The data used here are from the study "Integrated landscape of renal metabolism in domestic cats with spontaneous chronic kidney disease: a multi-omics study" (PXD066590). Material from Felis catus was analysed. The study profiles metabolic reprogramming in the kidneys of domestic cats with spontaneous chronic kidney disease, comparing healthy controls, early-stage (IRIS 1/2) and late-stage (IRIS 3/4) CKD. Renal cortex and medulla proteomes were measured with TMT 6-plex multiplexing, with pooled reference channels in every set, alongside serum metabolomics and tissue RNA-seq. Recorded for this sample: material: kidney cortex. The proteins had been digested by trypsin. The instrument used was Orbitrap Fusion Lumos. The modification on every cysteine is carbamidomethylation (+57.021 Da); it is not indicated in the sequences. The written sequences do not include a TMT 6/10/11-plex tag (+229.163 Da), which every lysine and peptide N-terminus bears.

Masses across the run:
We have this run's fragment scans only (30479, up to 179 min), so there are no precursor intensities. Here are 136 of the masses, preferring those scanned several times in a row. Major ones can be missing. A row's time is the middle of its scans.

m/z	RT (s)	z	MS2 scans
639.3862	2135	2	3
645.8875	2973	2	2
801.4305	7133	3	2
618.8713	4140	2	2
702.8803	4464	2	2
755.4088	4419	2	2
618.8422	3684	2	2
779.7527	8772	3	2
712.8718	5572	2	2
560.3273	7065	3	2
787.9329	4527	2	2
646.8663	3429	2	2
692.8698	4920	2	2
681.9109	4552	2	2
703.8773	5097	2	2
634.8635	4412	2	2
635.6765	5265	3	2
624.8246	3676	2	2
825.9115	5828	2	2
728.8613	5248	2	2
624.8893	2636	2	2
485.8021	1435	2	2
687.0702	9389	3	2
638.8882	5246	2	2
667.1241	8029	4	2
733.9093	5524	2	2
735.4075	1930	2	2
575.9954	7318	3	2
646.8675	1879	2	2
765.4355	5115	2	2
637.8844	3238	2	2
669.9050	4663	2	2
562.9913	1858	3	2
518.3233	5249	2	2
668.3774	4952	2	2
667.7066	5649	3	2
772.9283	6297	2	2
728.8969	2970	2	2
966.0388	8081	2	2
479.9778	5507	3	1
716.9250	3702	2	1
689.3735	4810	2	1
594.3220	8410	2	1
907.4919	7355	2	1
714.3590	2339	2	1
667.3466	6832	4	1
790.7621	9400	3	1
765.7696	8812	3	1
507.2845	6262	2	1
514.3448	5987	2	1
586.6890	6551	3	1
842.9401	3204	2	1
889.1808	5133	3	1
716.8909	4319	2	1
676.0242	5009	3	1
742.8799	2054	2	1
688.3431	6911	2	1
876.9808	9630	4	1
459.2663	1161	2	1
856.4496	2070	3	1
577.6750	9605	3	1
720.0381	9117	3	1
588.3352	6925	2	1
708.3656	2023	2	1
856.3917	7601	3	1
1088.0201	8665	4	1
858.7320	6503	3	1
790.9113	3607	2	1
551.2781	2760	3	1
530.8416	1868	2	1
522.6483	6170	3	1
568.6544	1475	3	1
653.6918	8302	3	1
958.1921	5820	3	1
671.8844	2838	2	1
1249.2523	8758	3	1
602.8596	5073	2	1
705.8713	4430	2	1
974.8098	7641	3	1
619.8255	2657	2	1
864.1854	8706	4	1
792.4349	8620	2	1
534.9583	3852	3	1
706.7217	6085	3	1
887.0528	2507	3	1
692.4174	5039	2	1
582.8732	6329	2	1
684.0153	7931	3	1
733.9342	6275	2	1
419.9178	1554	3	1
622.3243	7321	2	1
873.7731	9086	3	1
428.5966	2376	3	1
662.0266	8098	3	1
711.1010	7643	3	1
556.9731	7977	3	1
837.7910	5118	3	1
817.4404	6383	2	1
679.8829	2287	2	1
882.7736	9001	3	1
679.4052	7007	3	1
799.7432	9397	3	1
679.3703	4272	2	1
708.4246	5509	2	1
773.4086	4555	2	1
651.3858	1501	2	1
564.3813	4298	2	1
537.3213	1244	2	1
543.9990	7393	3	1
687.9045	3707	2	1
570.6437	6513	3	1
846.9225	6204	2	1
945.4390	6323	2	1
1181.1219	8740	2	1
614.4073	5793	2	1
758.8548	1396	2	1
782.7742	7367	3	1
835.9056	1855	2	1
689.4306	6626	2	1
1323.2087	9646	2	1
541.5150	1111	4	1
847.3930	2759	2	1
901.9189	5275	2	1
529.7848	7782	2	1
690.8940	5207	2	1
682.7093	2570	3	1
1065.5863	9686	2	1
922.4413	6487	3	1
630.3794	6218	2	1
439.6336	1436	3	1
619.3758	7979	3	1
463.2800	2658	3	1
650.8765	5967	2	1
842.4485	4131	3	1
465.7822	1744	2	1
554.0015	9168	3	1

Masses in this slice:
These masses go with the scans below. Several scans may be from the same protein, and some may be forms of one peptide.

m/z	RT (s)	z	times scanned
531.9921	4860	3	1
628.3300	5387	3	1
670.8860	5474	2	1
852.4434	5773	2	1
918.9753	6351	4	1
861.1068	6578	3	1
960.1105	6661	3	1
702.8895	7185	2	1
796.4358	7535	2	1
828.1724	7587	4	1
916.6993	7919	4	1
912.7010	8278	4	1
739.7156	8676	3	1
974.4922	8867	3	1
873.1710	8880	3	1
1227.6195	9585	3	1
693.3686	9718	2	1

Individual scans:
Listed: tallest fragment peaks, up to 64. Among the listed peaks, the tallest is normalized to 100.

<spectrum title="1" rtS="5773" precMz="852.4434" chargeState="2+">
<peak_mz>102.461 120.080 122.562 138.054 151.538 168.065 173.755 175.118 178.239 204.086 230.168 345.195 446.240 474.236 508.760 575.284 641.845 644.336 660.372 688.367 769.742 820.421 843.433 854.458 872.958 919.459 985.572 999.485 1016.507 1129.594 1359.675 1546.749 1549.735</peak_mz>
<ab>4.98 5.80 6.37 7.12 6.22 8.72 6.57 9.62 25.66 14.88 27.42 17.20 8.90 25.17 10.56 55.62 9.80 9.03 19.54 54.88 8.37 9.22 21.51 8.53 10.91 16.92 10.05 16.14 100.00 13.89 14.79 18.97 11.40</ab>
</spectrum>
Interpreted peaks: 120.08 (imm(F)) | 175.12 (y1) | 230.17 (intact tag) | 345.20 (b1) | 446.24 (a2) | 474.24 (b2) | 508.76 (y9²⁺) | 575.28 (b3) | 660.37 (a4) | 688.37 (b4) | 843.43 (p-H2O²⁺) | 919.46 (y8) | 999.49 (y9-NH3) | 1016.51 (y9) | 1129.59 (y10) | 1359.68 (y12)
Ranking:
1. DETLPPVGFEQSR | very high, 99%
Source protein: Acyl-CoA thioesterase 2 (LOC101092274, A0ABI8A1C5)

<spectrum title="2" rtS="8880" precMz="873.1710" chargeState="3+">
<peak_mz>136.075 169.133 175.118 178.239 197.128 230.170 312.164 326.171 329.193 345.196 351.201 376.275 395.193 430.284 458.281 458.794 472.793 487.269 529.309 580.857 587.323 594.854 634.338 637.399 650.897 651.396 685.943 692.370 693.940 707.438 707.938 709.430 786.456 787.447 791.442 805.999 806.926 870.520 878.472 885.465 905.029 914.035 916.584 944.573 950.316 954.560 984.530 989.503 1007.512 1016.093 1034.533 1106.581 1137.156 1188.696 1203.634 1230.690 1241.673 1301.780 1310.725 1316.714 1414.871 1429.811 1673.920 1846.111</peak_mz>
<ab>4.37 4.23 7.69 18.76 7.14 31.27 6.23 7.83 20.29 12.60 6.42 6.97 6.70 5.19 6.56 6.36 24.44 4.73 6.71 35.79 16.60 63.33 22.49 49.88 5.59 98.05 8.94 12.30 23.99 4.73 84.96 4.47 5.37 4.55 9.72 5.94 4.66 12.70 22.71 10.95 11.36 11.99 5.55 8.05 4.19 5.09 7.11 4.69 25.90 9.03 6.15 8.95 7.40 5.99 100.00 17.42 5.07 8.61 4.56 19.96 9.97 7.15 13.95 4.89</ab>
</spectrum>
Interpreted peaks: 136.08 (imm(Y)) | 169.13 (int(PV-CO)) | 175.12 (y1) | 197.13 (int(PV)) | 230.17 (intact tag) | 312.16 (y3-NH3) | 326.17 (int(PVE)) | 329.19 (y3) | 345.20 (b1) | 430.28 (a2) | 458.28 (b2) | 472.79 (b4²⁺) | 529.31 (y5) | 587.32 (b3) | 594.85 (b6²⁺) | 651.40 (b7²⁺) | 692.37 (y6) | 707.94 (b8²⁺) | 791.44 (y7) | 806.00 (b10²⁺) | 870.52 (b11²⁺) | 878.47 (y8) | 905.03 (b12-H2O²⁺) | 914.04 (b12²⁺) | 916.58 (a4) | 944.57 (b4) | 954.56 (b13-H2O²⁺) | 989.50 (y9-H2O) | 1007.51 (y9) | 1016.09 (y16²⁺) | 1106.58 (y10) | 1137.16 (y18²⁺) | 1188.70 (b6) | 1203.63 (y11) | 1301.78 (b7) | 1316.71 (y12) | 1414.87 (b8) | 1429.81 (y13) | 1673.92 (y15)
Ranking:
1. DLEKPFLLPVESVYSIPGR | very high, 99%
Source protein: Elongation factor Tu (TUFM, A0ABI7Z494)

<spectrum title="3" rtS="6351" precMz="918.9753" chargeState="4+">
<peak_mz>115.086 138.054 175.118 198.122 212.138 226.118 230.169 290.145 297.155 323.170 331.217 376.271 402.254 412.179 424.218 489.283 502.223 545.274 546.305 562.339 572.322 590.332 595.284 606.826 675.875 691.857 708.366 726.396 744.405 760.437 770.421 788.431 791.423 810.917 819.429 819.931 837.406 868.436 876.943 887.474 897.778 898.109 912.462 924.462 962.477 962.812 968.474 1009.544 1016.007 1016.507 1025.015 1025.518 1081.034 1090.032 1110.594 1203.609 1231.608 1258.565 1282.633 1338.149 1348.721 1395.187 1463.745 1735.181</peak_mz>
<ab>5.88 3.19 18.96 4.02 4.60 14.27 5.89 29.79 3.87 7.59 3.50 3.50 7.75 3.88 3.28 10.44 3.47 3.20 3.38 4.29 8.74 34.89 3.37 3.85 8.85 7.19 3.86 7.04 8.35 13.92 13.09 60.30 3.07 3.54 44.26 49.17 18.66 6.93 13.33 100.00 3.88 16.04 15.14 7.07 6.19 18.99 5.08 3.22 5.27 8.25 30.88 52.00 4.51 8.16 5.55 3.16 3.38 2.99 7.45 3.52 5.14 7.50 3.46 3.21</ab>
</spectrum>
Interpreted peaks: 175.12 (y1) | 198.12 (int(PQ-CO)) | 226.12 (int(PQ)) | 230.17 (intact tag) | 290.15 (y2) | 297.16 (int(PQA)) | 323.17 (int(PPQ)) | 331.22 (b1) | 402.25 (b2) | 412.18 (int(PQAN(deam))) | 424.22 (int(TPPQ)) | 489.28 (b3) | 502.22 (y4) | 562.34 (a4) | 572.32 (b4-H2O) | 590.33 (b4) | 675.88 (y12²⁺) | 726.40 (y13²⁺) | 760.44 (a6) | 770.42 (b6-H2O) | 788.43 (b6) | 810.92 (y15-NH3²⁺) | 819.43 (y15²⁺) | 819.93 (y15²⁺ 13C) | 868.44 (y16-NH3²⁺) | 876.94 (y16²⁺) | 897.78 (y26³⁺) | 912.46 (y17²⁺) | 962.48 (y28³⁺) | 962.81 (y28³⁺ 13C) | 1009.54 (y9-NH3) | 1016.01 (y19-H2O²⁺) | 1016.51 (y19-NH3²⁺) | 1025.02 (y19²⁺) | 1025.52 (y19²⁺ 13C) | 1081.03 (y20-NH3²⁺) | 1110.59 (b9) | 1231.61 (y24²⁺)
Ranking:
1. TASTPTPPQTGGGLEPQAN(deam)GETPQVAVVVRPDDR | very high, 98%
Source protein: Eukaryotic translation initiation factor 4 gamma 1 (EIF4G1, A0ABI7YJP0)

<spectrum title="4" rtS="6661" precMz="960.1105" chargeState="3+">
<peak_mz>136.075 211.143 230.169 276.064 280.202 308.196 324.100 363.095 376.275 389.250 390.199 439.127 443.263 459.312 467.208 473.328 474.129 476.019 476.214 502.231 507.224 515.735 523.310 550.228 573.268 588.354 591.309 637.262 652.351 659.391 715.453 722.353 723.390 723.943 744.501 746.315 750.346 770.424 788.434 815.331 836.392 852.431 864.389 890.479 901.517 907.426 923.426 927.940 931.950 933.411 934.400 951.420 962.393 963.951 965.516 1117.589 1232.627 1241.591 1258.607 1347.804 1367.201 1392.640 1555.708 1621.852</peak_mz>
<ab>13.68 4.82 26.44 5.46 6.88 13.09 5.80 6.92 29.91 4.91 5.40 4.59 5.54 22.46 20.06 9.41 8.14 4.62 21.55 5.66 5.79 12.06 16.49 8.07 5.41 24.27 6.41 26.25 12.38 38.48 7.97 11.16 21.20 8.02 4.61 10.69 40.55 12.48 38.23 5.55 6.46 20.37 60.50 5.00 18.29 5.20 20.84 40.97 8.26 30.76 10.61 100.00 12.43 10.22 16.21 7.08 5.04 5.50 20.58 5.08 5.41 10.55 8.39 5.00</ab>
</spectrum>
Interpreted peaks: none
Ranking: unassigned
A peptide near this m/z would explain some peaks: CCSINSPPLYCDSEIEAEM(ox)K (3+, m/z 959.78): 376.28 (y1) | 523.31 (y2) | 550.23 (b2) | 637.26 (b3) | 652.35 (y3) | 723.39 (y4) | 750.35 (b4) | 852.43 (y5) | 864.39 (b5) | 951.42 (b6) | 965.52 (y6) | 1258.61 (b9)

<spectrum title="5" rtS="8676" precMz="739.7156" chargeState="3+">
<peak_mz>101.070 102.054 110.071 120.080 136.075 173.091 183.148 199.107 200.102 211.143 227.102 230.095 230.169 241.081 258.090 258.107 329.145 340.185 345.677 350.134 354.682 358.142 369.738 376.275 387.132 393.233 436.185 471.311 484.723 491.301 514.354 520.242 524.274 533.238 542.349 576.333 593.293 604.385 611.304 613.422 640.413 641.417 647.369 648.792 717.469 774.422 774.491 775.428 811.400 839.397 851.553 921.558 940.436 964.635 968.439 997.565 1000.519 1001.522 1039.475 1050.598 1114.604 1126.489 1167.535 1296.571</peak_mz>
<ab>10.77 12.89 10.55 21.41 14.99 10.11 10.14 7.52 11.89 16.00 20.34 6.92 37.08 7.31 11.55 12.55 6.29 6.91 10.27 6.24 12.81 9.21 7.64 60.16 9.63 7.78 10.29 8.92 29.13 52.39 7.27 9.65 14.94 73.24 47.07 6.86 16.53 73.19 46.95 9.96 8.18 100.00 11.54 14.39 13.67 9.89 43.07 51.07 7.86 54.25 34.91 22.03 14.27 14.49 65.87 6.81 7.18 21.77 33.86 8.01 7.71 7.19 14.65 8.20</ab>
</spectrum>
Interpreted peaks: 101.07 (imm(Q)) | 102.05 (imm(E)) | 120.08 (imm(F)) | 136.08 (imm(Y)) | 200.10 (int(AQ)) | 230.17 (intact tag) | 258.11 (int(QE)) | 329.15 (int(EAQ)) | 358.14 (int(PME)) | 376.28 (y1) | 393.23 (b1) | 491.30 (y2) | 524.27 (b2) | 593.29 (b3-H2O) | 604.39 (y3) | 611.30 (b3) | 717.47 (y4) | 774.49 (y5) | 811.40 (a5) | 839.40 (b5) | 921.56 (y6) | 968.44 (b6) | 1039.48 (b7) | 1050.60 (y7) | 1167.54 (b8) | 1296.57 (b9)
Ranking:
1. YMSPMEAQEFGILDK | very high, 99%
Source protein: ATP-dependent Clp protease proteolytic subunit (CLPP, A0ABI8ASE6)

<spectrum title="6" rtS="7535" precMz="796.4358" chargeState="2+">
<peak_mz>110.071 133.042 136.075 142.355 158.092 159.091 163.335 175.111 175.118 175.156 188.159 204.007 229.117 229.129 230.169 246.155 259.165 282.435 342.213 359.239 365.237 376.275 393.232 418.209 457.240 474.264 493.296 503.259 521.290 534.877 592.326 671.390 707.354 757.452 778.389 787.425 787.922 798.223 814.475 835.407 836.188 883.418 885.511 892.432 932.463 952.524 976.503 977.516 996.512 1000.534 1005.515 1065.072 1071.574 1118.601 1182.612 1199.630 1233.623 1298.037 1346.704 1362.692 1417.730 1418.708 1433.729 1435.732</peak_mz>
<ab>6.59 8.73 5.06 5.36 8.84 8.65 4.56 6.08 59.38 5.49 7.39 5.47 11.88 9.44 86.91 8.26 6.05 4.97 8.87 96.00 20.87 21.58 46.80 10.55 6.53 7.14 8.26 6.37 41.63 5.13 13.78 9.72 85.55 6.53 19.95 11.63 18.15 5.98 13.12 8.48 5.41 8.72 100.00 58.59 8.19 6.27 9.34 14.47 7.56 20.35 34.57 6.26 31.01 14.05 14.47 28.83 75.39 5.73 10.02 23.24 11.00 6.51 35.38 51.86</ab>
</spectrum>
Interpreted peaks: 136.08 (imm(Y)) | 158.09 (y1-NH3) | 175.12 (y1) | 229.12 (int(LD)) | 229.13 (y2-NH3) | 230.17 (intact tag) | 246.16 (y2) | 342.21 (y3-NH3) | 359.24 (y3) | 365.24 (a1) | 393.23 (b1) | 457.24 (y4-NH3) | 474.26 (y4) | 493.30 (a2) | 521.29 (b2) | 592.33 (b3) | 707.35 (b4) | 757.45 (y7) | 778.39 (b5) | 787.43 (p-H2O²⁺) | 787.92 (p-NH3²⁺) | 814.48 (y8) | 835.41 (b6) | 885.51 (y9) | 892.43 (b7) | 977.52 (a8) | 1000.53 (y10) | 1005.52 (b8) | 1071.57 (y11) | 1118.60 (b9) | 1182.61 (y12-NH3) | 1199.63 (y12) | 1233.62 (b10) | 1346.70 (b11)
Ranking:
1. YQADAGGLLDLAR | very high, 99%
Source protein: Acyl-CoA thioesterase 2 (LOC101092274, A0ABI8A1C5)

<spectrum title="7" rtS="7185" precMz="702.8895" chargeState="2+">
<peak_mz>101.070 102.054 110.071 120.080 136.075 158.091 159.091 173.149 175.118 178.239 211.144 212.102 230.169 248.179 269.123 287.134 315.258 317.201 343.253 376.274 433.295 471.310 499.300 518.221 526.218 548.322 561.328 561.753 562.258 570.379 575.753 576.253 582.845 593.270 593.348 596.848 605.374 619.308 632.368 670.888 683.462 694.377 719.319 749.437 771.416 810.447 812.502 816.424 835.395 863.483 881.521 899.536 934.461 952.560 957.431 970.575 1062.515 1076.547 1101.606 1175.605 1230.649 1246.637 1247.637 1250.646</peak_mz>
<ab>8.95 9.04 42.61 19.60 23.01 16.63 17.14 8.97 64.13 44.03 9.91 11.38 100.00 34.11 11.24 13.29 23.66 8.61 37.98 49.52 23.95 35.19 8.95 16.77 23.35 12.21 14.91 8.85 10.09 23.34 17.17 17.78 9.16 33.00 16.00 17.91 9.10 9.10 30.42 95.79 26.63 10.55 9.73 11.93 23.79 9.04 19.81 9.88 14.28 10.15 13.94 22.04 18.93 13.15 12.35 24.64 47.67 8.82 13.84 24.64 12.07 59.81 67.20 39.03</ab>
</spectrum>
Interpreted peaks: 101.07 (imm(Q)) | 102.05 (imm(E)) | 158.09 (y1-NH3) | 175.12 (y1) | 230.17 (intact tag) | 287.13 (y2-NH3) | 315.26 (a1) | 343.25 (b1) | 471.31 (b2) | 570.38 (b3) | 593.27 (y5) | 683.46 (b4) | 694.38 (p-NH3²⁺) | 812.50 (b5) | 835.40 (y7) | 881.52 (b6-H2O) | 899.54 (b6) | 934.46 (y8) | 952.56 (b7-H2O) | 970.58 (b7) | 1062.52 (y9) | 1101.61 (b8) | 1230.65 (b9)
Ranking:
1. LQVIESAMER | very high, 99%
Source protein: ATP-dependent Clp protease proteolytic subunit (CLPP, A0ABI8ASE6)

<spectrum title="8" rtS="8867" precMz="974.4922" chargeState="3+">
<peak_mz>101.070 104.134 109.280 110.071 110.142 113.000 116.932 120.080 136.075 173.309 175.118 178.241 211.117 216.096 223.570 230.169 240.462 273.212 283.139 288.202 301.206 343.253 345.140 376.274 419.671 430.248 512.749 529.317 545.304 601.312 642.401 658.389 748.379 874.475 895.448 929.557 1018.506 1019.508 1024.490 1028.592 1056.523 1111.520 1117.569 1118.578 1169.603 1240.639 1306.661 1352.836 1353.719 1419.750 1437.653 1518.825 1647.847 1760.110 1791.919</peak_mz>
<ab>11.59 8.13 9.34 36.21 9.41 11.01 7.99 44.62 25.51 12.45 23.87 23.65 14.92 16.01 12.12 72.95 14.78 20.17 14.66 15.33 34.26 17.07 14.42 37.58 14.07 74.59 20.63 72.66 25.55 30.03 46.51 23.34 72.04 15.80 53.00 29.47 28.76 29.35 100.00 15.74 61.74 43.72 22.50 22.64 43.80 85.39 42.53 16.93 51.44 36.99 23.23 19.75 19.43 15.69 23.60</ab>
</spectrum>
Interpreted peaks: 101.07 (imm(Q)) | 110.07 (imm(H)) | 120.08 (imm(F)) | 175.12 (y1) | 216.10 (int(SQ)) | 230.17 (intact tag) | 288.20 (y2) | 345.14 (int(ESQ)) | 545.30 (y4) | 601.31 (b3) | 658.39 (y5) | 748.38 (b4) | 895.45 (b5) | 1024.49 (b6) | 1056.52 (y8) | 1111.52 (b7) | 1169.60 (y9) | 1240.64 (y10) | 1353.72 (y11) | 1437.65 (b10-H2O)
Ranking:
1. EQNFFESQESLIALCTHLQELR | very high, 99%
Source protein: Sugar phosphate phosphatase (ARMT1, A0ABI7Y3S6)

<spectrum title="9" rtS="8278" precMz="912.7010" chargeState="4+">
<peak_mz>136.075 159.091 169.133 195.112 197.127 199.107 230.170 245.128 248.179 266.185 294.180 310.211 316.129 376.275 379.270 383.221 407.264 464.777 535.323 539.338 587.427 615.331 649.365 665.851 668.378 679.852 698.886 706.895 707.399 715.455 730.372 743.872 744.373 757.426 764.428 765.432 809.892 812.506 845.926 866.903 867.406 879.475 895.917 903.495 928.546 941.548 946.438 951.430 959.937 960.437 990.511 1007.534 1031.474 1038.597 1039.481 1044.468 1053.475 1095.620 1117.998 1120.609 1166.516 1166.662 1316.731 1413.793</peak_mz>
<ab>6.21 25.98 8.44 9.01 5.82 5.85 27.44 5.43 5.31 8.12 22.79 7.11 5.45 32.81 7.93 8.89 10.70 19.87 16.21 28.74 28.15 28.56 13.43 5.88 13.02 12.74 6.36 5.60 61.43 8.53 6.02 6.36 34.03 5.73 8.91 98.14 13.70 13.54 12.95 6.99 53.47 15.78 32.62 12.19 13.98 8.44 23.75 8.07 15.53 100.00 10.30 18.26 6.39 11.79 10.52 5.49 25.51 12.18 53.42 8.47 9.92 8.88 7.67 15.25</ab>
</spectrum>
Interpreted peaks: 136.08 (imm(Y)) | 159.09 (imm(W)) | 169.13 (int(PV-CO)) | 195.11 (int(PP)) | 197.13 (int(PV)) | 230.17 (intact tag) | 294.18 (int(PPV)) | 310.21 (int(PVI)) | 316.13 (int(EW)) | 376.28 (y1) | 383.22 (y4²⁺) | 407.26 (b3²⁺) | 464.78 (b4²⁺) | 535.32 (int(PPVIQ)) | 539.34 (y2) | 587.43 (b1) | 615.33 (b6²⁺) | 649.37 (int(PPVIQN)) | 668.38 (y3) | 679.85 (b7²⁺) | 698.89 (y10-NH3²⁺) | 707.40 (y10²⁺) | 744.37 (b8²⁺) | 765.43 (y4) | 809.89 (b9²⁺) | 867.41 (b10²⁺) | 879.48 (y5) | 895.92 (b11²⁺) | 928.55 (b4) | 951.43 (b12-H2O²⁺) | 960.44 (b12²⁺) | 990.51 (y6-NH3) | 1007.53 (y6) | 1044.47 (b13-H2O²⁺) | 1053.48 (b13²⁺) | 1118.00 (b14²⁺) | 1120.61 (y7) | 1166.52 (b15²⁺) | 1316.73 (y9) | 1413.79 (y10)
Ranking:
1. KPEDWDEEMDGEWEPPVIQNPEYK | very high, 99%
Source protein: Calreticulin (CALR, A0ABI8ARZ6)

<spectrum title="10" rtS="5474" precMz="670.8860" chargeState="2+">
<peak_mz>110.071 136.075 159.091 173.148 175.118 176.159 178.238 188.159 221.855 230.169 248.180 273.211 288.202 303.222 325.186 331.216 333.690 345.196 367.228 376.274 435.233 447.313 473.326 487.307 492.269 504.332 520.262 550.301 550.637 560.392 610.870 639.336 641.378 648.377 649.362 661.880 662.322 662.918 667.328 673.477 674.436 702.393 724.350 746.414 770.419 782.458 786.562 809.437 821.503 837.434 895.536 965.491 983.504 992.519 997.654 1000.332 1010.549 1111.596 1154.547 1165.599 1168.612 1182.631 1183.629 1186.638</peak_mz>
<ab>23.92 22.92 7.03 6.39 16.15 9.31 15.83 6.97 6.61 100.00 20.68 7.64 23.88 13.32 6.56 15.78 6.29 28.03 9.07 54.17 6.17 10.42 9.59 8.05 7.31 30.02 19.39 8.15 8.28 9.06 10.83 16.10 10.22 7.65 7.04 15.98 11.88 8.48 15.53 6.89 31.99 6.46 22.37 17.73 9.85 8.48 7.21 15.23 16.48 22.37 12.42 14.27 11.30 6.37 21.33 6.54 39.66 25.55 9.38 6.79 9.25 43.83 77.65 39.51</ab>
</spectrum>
Interpreted peaks: 230.17 (intact tag) | 345.20 (b1) | 376.27 (y1) | 487.31 (y2-NH3) | 492.27 (b2) | 504.33 (y2) | 661.88 (p-H2O²⁺) | 724.35 (b4) | 809.44 (a5) | 837.43 (b5) | 965.49 (b6)
Ranking:
1. DFTMLQK | low, 45%
2. none of these | low, 55%
Source protein: Outer dense fiber protein 2 (ODF2, A0ABI7YZ52), if the peptide is right
Likely also present: DPNIIIAK (2+, m/z 671.43): 447.31 (y2) | 560.39 (y3) | 673.48 (y4) | 782.46 (b5) | 786.56 (y5) | 895.54 (b6) | 997.65 (y7)

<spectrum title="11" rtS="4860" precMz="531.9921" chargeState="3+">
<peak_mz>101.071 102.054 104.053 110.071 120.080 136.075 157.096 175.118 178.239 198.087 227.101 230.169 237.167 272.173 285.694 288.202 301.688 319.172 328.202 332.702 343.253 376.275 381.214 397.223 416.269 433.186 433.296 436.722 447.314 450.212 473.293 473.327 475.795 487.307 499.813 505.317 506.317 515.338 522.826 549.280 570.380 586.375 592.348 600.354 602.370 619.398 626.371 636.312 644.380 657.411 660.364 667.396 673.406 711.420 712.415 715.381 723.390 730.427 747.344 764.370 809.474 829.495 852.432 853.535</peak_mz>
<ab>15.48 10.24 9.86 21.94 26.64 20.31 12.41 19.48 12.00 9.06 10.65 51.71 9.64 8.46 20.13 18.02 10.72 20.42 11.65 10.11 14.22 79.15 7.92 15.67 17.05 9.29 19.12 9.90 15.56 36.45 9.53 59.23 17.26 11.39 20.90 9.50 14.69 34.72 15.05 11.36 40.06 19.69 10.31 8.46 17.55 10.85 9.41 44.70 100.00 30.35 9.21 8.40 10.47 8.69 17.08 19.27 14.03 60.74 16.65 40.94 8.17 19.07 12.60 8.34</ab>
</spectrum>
Interpreted peaks: 102.05 (imm(E)) | 230.17 (intact tag) | 237.17 (y2²⁺) | 285.69 (y3²⁺) | 376.28 (y1) | 381.21 (int(PPVS)) | 473.33 (y2) | 475.80 (y7²⁺) | 570.38 (y3) | 626.37 (b4-H2O) | 644.38 (b4) | 657.41 (y4) | 853.54 (y6)
Ranking:
1. EATLPPVSPPK | very high, 99%
Source protein: Eukaryotic translation initiation factor 4 gamma 1 (EIF4G1, A0ABI7YJP0)

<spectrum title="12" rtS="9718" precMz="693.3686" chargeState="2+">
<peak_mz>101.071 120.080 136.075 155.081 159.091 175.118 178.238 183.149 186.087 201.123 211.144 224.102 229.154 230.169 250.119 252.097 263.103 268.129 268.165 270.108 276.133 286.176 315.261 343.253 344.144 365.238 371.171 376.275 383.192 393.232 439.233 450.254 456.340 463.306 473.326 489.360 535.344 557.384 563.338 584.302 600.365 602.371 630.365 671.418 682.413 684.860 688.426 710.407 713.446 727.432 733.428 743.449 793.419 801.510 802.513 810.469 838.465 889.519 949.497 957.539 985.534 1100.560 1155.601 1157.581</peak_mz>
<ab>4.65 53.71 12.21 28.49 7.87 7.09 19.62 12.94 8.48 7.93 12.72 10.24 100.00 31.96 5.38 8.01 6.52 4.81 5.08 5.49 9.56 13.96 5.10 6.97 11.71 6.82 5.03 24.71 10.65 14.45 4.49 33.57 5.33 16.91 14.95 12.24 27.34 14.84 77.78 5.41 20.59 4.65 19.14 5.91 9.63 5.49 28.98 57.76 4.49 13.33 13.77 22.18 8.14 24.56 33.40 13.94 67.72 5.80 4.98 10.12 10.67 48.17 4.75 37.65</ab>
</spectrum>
Interpreted peaks: 101.07 (imm(Q)) | 120.08 (imm(F)) | 136.08 (imm(Y)) | 155.08 (int(GP)) | 211.14 (y2-H2O) | 229.15 (y2) | 230.17 (intact tag) | 263.10 (int(FD)) | 268.17 (y3-H2O) | 270.11 (int(DGP)) | 276.13 (int(FQ)) | 286.18 (y3) | 365.24 (a1) | 383.19 (y4-H2O) | 393.23 (b1) | 450.25 (b2) | 535.34 (a3) | 563.34 (b3) | 682.41 (a4) | 684.86 (p-NH3²⁺) | 710.41 (b4) | 810.47 (a5) | 838.47 (b5) | 957.54 (a6) | 985.53 (b6) | 1100.56 (b7) | 1157.58 (b8)
Ranking:
1. YGIFQFDGPL | very high, 99%
Source protein: Sugar phosphate phosphatase (ARMT1, A0ABI7Y3S6)

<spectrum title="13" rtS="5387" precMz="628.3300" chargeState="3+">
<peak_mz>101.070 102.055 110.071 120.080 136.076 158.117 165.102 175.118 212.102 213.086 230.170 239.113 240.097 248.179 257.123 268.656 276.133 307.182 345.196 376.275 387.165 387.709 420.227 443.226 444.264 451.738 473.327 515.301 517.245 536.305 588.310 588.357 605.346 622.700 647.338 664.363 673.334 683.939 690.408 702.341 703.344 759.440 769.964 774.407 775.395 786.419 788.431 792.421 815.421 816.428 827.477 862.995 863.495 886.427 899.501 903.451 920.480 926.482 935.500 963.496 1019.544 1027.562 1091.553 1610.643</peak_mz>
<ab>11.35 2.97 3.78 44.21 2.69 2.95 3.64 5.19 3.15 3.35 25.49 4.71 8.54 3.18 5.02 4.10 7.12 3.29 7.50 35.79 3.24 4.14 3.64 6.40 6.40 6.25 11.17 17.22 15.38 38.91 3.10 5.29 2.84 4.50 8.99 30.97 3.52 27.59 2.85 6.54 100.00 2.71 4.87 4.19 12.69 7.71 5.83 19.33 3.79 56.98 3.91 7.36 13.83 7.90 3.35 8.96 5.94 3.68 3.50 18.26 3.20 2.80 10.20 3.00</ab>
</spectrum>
Interpreted peaks: 101.07 (imm(Q)) | 120.08 (imm(F)) | 230.17 (intact tag) | 257.12 (int(QQ)) | 268.66 (y2²⁺) | 276.13 (int(FQ)) | 345.20 (b1) | 376.28 (y1) | 444.26 (b2) | 536.31 (y2) | 647.34 (y3-NH3) | 664.36 (y3) | 703.34 (b5) | 774.41 (y4-H2O) | 775.40 (y4-NH3) | 788.43 (a6) | 792.42 (y4) | 816.43 (b6) | 903.45 (y5-NH3) | 920.48 (y5) | 935.50 (a7) | 963.50 (b7) | 1091.55 (b8)
Ranking:
1. DVSGDIFQQQCK | very high, 99%
Source protein: Glucose-6-phosphate 1-dehydrogenase (G6PD, A0ABI7VT50)

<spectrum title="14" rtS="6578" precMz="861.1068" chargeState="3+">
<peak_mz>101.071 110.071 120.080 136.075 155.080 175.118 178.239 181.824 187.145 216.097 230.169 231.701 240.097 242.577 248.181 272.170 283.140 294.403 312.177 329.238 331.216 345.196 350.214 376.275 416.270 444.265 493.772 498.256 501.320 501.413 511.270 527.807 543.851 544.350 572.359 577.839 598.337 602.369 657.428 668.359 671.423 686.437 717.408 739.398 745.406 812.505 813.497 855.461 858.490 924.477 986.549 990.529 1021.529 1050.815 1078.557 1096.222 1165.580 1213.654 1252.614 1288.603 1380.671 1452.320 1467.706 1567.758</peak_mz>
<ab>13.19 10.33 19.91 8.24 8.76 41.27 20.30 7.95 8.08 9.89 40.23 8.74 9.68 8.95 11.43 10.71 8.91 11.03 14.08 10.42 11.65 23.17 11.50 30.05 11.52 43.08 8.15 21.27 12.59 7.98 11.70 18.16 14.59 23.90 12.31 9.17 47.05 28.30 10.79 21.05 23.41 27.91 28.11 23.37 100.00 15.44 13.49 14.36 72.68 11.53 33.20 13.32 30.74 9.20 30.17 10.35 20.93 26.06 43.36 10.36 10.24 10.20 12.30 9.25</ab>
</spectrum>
Interpreted peaks: 101.07 (imm(Q)) | 110.07 (imm(H)) | 120.08 (imm(F)) | 155.08 (int(PG)) | 175.12 (y1) | 216.10 (int(QS)) | 230.17 (intact tag) | 283.14 (int(PGQ)) | 312.18 (y2) | 345.20 (b1) | 416.27 (a2) | 444.27 (b2) | 498.26 (y3) | 511.27 (y9²⁺) | 598.34 (b4) | 668.36 (y5) | 717.41 (a5) | 739.40 (y6) | 745.41 (b5) | 858.49 (b6) | 924.48 (y8) | 986.55 (b7) | 1021.53 (y9) | 1078.56 (y10) | 1165.58 (y11) | 1252.61 (y12) | 1380.67 (y13) | 1467.71 (y14)
Ranking:
1. DVPGFLQQSQSSGPGQAAVWHR | very high, 99%
Source protein: 26S proteasome non-ATPase regulatory subunit 13 (PSMD13, A0ABI7W4U7)

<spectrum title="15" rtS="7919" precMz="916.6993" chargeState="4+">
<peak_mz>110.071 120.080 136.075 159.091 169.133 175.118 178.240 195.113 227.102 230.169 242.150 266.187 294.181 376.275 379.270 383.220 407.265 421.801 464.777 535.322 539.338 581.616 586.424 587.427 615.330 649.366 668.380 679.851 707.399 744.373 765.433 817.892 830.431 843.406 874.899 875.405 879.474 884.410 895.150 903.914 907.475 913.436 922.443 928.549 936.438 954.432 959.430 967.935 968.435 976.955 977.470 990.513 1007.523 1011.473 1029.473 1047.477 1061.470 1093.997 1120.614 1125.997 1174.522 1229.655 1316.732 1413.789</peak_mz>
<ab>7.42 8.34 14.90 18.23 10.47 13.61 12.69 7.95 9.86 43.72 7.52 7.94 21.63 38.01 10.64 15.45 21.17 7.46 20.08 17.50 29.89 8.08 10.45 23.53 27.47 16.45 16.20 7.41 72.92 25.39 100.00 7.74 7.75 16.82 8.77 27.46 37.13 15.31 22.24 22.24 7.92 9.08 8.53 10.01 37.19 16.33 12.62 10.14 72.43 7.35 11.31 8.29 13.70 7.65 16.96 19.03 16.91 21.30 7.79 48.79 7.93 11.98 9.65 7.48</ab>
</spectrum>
Relative to scan 9, this peptide measures about 15.99 Da heavier. Recurring here: scan 9's y3, y4, y4²⁺, y5, y7, y9, y10 and y10²⁺. Moved by the same mass, divided by the ion's charge: that scan's b9²⁺ to 817.89, b10²⁺ to 875.41, b11²⁺ to 903.91, b12²⁺ to 968.44, b13²⁺ to 1061.47.
Interpreted peaks: 136.08 (imm(Y)) | 159.09 (imm(W)) | 195.11 (int(PP)) | 227.10 (int(PE)) | 230.17 (intact tag) | 242.15 (int(IQ)) | 294.18 (int(PPV)) | 376.28 (y1) | 383.22 (y4²⁺) | 407.27 (b3²⁺) | 464.78 (b4²⁺) | 535.32 (int(PPVIQ)) | 539.34 (y2) | 587.43 (b1) | 615.33 (b6²⁺) | 649.37 (int(PPVIQN)) | 668.38 (y3) | 679.85 (b7²⁺) | 707.40 (y10²⁺) | 744.37 (b8²⁺) | 765.43 (y4) | 817.89 (b9²⁺) | 875.41 (b10²⁺) | 879.47 (y5) | 903.91 (b11²⁺) | 928.55 (b4) | 959.43 (b12-H2O²⁺) | 968.44 (b12²⁺) | 990.51 (y6-NH3) | 1061.47 (b13²⁺) | 1120.61 (y7) | 1126.00 (b14²⁺) | 1174.52 (b15²⁺) | 1229.66 (b6) | 1316.73 (y9) | 1413.79 (y10)
Ranking:
1. KPEDWDEEM(ox)DGEWEPPVIQNPEYK | very high, 99%
Source protein: Calreticulin (CALR, A0ABI8ARZ6)

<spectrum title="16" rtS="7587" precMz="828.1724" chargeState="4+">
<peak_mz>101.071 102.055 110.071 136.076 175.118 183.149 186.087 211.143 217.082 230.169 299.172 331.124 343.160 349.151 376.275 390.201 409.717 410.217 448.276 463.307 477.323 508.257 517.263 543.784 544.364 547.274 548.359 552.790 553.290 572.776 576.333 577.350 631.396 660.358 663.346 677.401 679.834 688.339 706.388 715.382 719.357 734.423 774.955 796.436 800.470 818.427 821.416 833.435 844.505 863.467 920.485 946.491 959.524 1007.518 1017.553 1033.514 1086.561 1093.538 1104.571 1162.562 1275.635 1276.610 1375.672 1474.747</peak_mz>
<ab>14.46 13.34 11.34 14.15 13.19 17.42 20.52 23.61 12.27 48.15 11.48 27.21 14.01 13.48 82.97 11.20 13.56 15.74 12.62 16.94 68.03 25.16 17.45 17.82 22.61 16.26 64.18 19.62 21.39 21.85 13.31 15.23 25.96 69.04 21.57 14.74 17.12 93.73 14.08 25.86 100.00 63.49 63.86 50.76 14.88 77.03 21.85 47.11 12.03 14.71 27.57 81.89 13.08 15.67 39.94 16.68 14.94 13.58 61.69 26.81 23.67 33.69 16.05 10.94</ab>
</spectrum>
Interpreted peaks: 101.07 (imm(Q)) | 102.06 (imm(E)) | 136.08 (imm(Y)) | 186.09 (int(GQ)) | 217.08 (int(SE)) | 230.17 (intact tag) | 299.17 (int(LGQ)) | 331.12 (int(SEN)) | 343.16 (int(ENV)) | 349.15 (int(GQY)) | 376.28 (y1) | 390.20 (b1) | 477.32 (y2) | 543.78 (y9-H2O²⁺) | 548.36 (y3) | 552.79 (y9²⁺) | 553.29 (y9²⁺ 13C) | 677.40 (y4) | 719.36 (b4) | 734.42 (y5) | 818.43 (b5) | 863.47 (y6) | 920.49 (y7) | 946.49 (b6) | 1007.52 (y8) | 1033.51 (b7) | 1086.56 (y9-H2O) | 1104.57 (y9) | 1162.56 (b8) | 1275.64 (y11) | 1276.61 (b9) | 1375.67 (b10) | 1474.75 (b11)
Ranking:
1. CISEVQSENVVLGQYVGNPSGEGEATK | very high, 99%
Source protein: Glucose-6-phosphate 1-dehydrogenase (G6PD, A0ABI7VT50)

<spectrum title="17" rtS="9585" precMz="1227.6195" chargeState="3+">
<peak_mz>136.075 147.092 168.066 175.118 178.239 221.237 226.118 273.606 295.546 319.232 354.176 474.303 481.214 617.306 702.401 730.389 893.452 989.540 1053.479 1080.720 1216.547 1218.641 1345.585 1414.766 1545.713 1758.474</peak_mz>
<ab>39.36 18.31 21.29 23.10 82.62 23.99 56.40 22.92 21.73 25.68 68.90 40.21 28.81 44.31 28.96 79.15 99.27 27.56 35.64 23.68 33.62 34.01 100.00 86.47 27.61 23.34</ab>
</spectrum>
Interpreted peaks: 136.08 (imm(Y)) | 175.12 (y1) | 226.12 (int(PQ)) | 354.18 (int(PQQ)) | 474.30 (y4) | 617.31 (b4) | 730.39 (b5) | 893.45 (b6) | 989.54 (y8) | 1053.48 (b7) | 1216.55 (b8) | 1218.64 (y10) | 1345.59 (b9) | 1414.77 (y12) | 1545.71 (b11)
Ranking:
1. GDSQLYCYEVTPQQPALSPVTQCLLESVLR | high, 90%
Source protein: Coronin (LOC101093982, A0ABI7WHQ9)

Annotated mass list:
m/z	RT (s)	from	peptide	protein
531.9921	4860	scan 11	EATLPPVSPPK	EIF4G1
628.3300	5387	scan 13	DVSGDIFQQQCK	G6PD
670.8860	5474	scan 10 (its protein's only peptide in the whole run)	DFTMLQK (only a guess)	ODF2, if the peptide is right (rests on one peptide)
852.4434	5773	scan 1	DETLPPVGFEQSR	Acyl-CoA thioesterase 2 (A0ABI8A1C5)
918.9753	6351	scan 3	TASTPTPPQTGGGLEPQAN(deam)GETPQVAVVVRPDDR	EIF4G1
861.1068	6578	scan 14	DVPGFLQQSQSSGPGQAAVWHR	PSMD13
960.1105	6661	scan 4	unlabelled	-
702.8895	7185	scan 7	LQVIESAMER	CLPP
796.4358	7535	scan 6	YQADAGGLLDLAR	Acyl-CoA thioesterase 2 (A0ABI8A1C5)
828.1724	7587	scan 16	CISEVQSENVVLGQYVGNPSGEGEATK	G6PD
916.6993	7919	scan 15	KPEDWDEEM(ox)DGEWEPPVIQNPEYK	CALR
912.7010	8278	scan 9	KPEDWDEEMDGEWEPPVIQNPEYK	CALR
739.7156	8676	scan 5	YMSPMEAQEFGILDK	CLPP
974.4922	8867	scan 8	EQNFFESQESLIALCTHLQELR	ARMT1
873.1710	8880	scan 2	DLEKPFLLPVESVYSIPGR	TUFM
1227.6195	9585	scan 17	GDSQLYCYEVTPQQPALSPVTQCLLESVLR	Coronin (A0ABI7WHQ9)
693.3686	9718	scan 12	YGIFQFDGPL	ARMT1

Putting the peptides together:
- Scans 1 and 6: 2 peptides of Acyl-CoA thioesterase 2 (LOC101092274, A0ABI8A1C5). These scans cover residues 90-102 and 307-319 of its 457 residues.
- Scans 3 and 11: 2 peptides of Eukaryotic translation initiation factor 4 gamma 1 (EIF4G1, A0ABI7YJP0). These scans cover residues 209-242 and 1234-1244 of its 1610 residues.
- Scans 5 and 7: 2 peptides of ATP-dependent Clp protease proteolytic subunit (CLPP, A0ABI8ASE6). These scans cover residues 213-222 and 225-239 of its 273 residues.
- Scans 8 and 12: 2 peptides of Sugar phosphate phosphatase (ARMT1, A0ABI7Y3S6). These scans cover residues 146-167 and 433-442 of its 442 residues.
- Scans 13 and 16: 2 peptides of Glucose-6-phosphate 1-dehydrogenase (G6PD, A0ABI7VT50). These scans cover residues 334-360 and 415-426 of its 555 residues.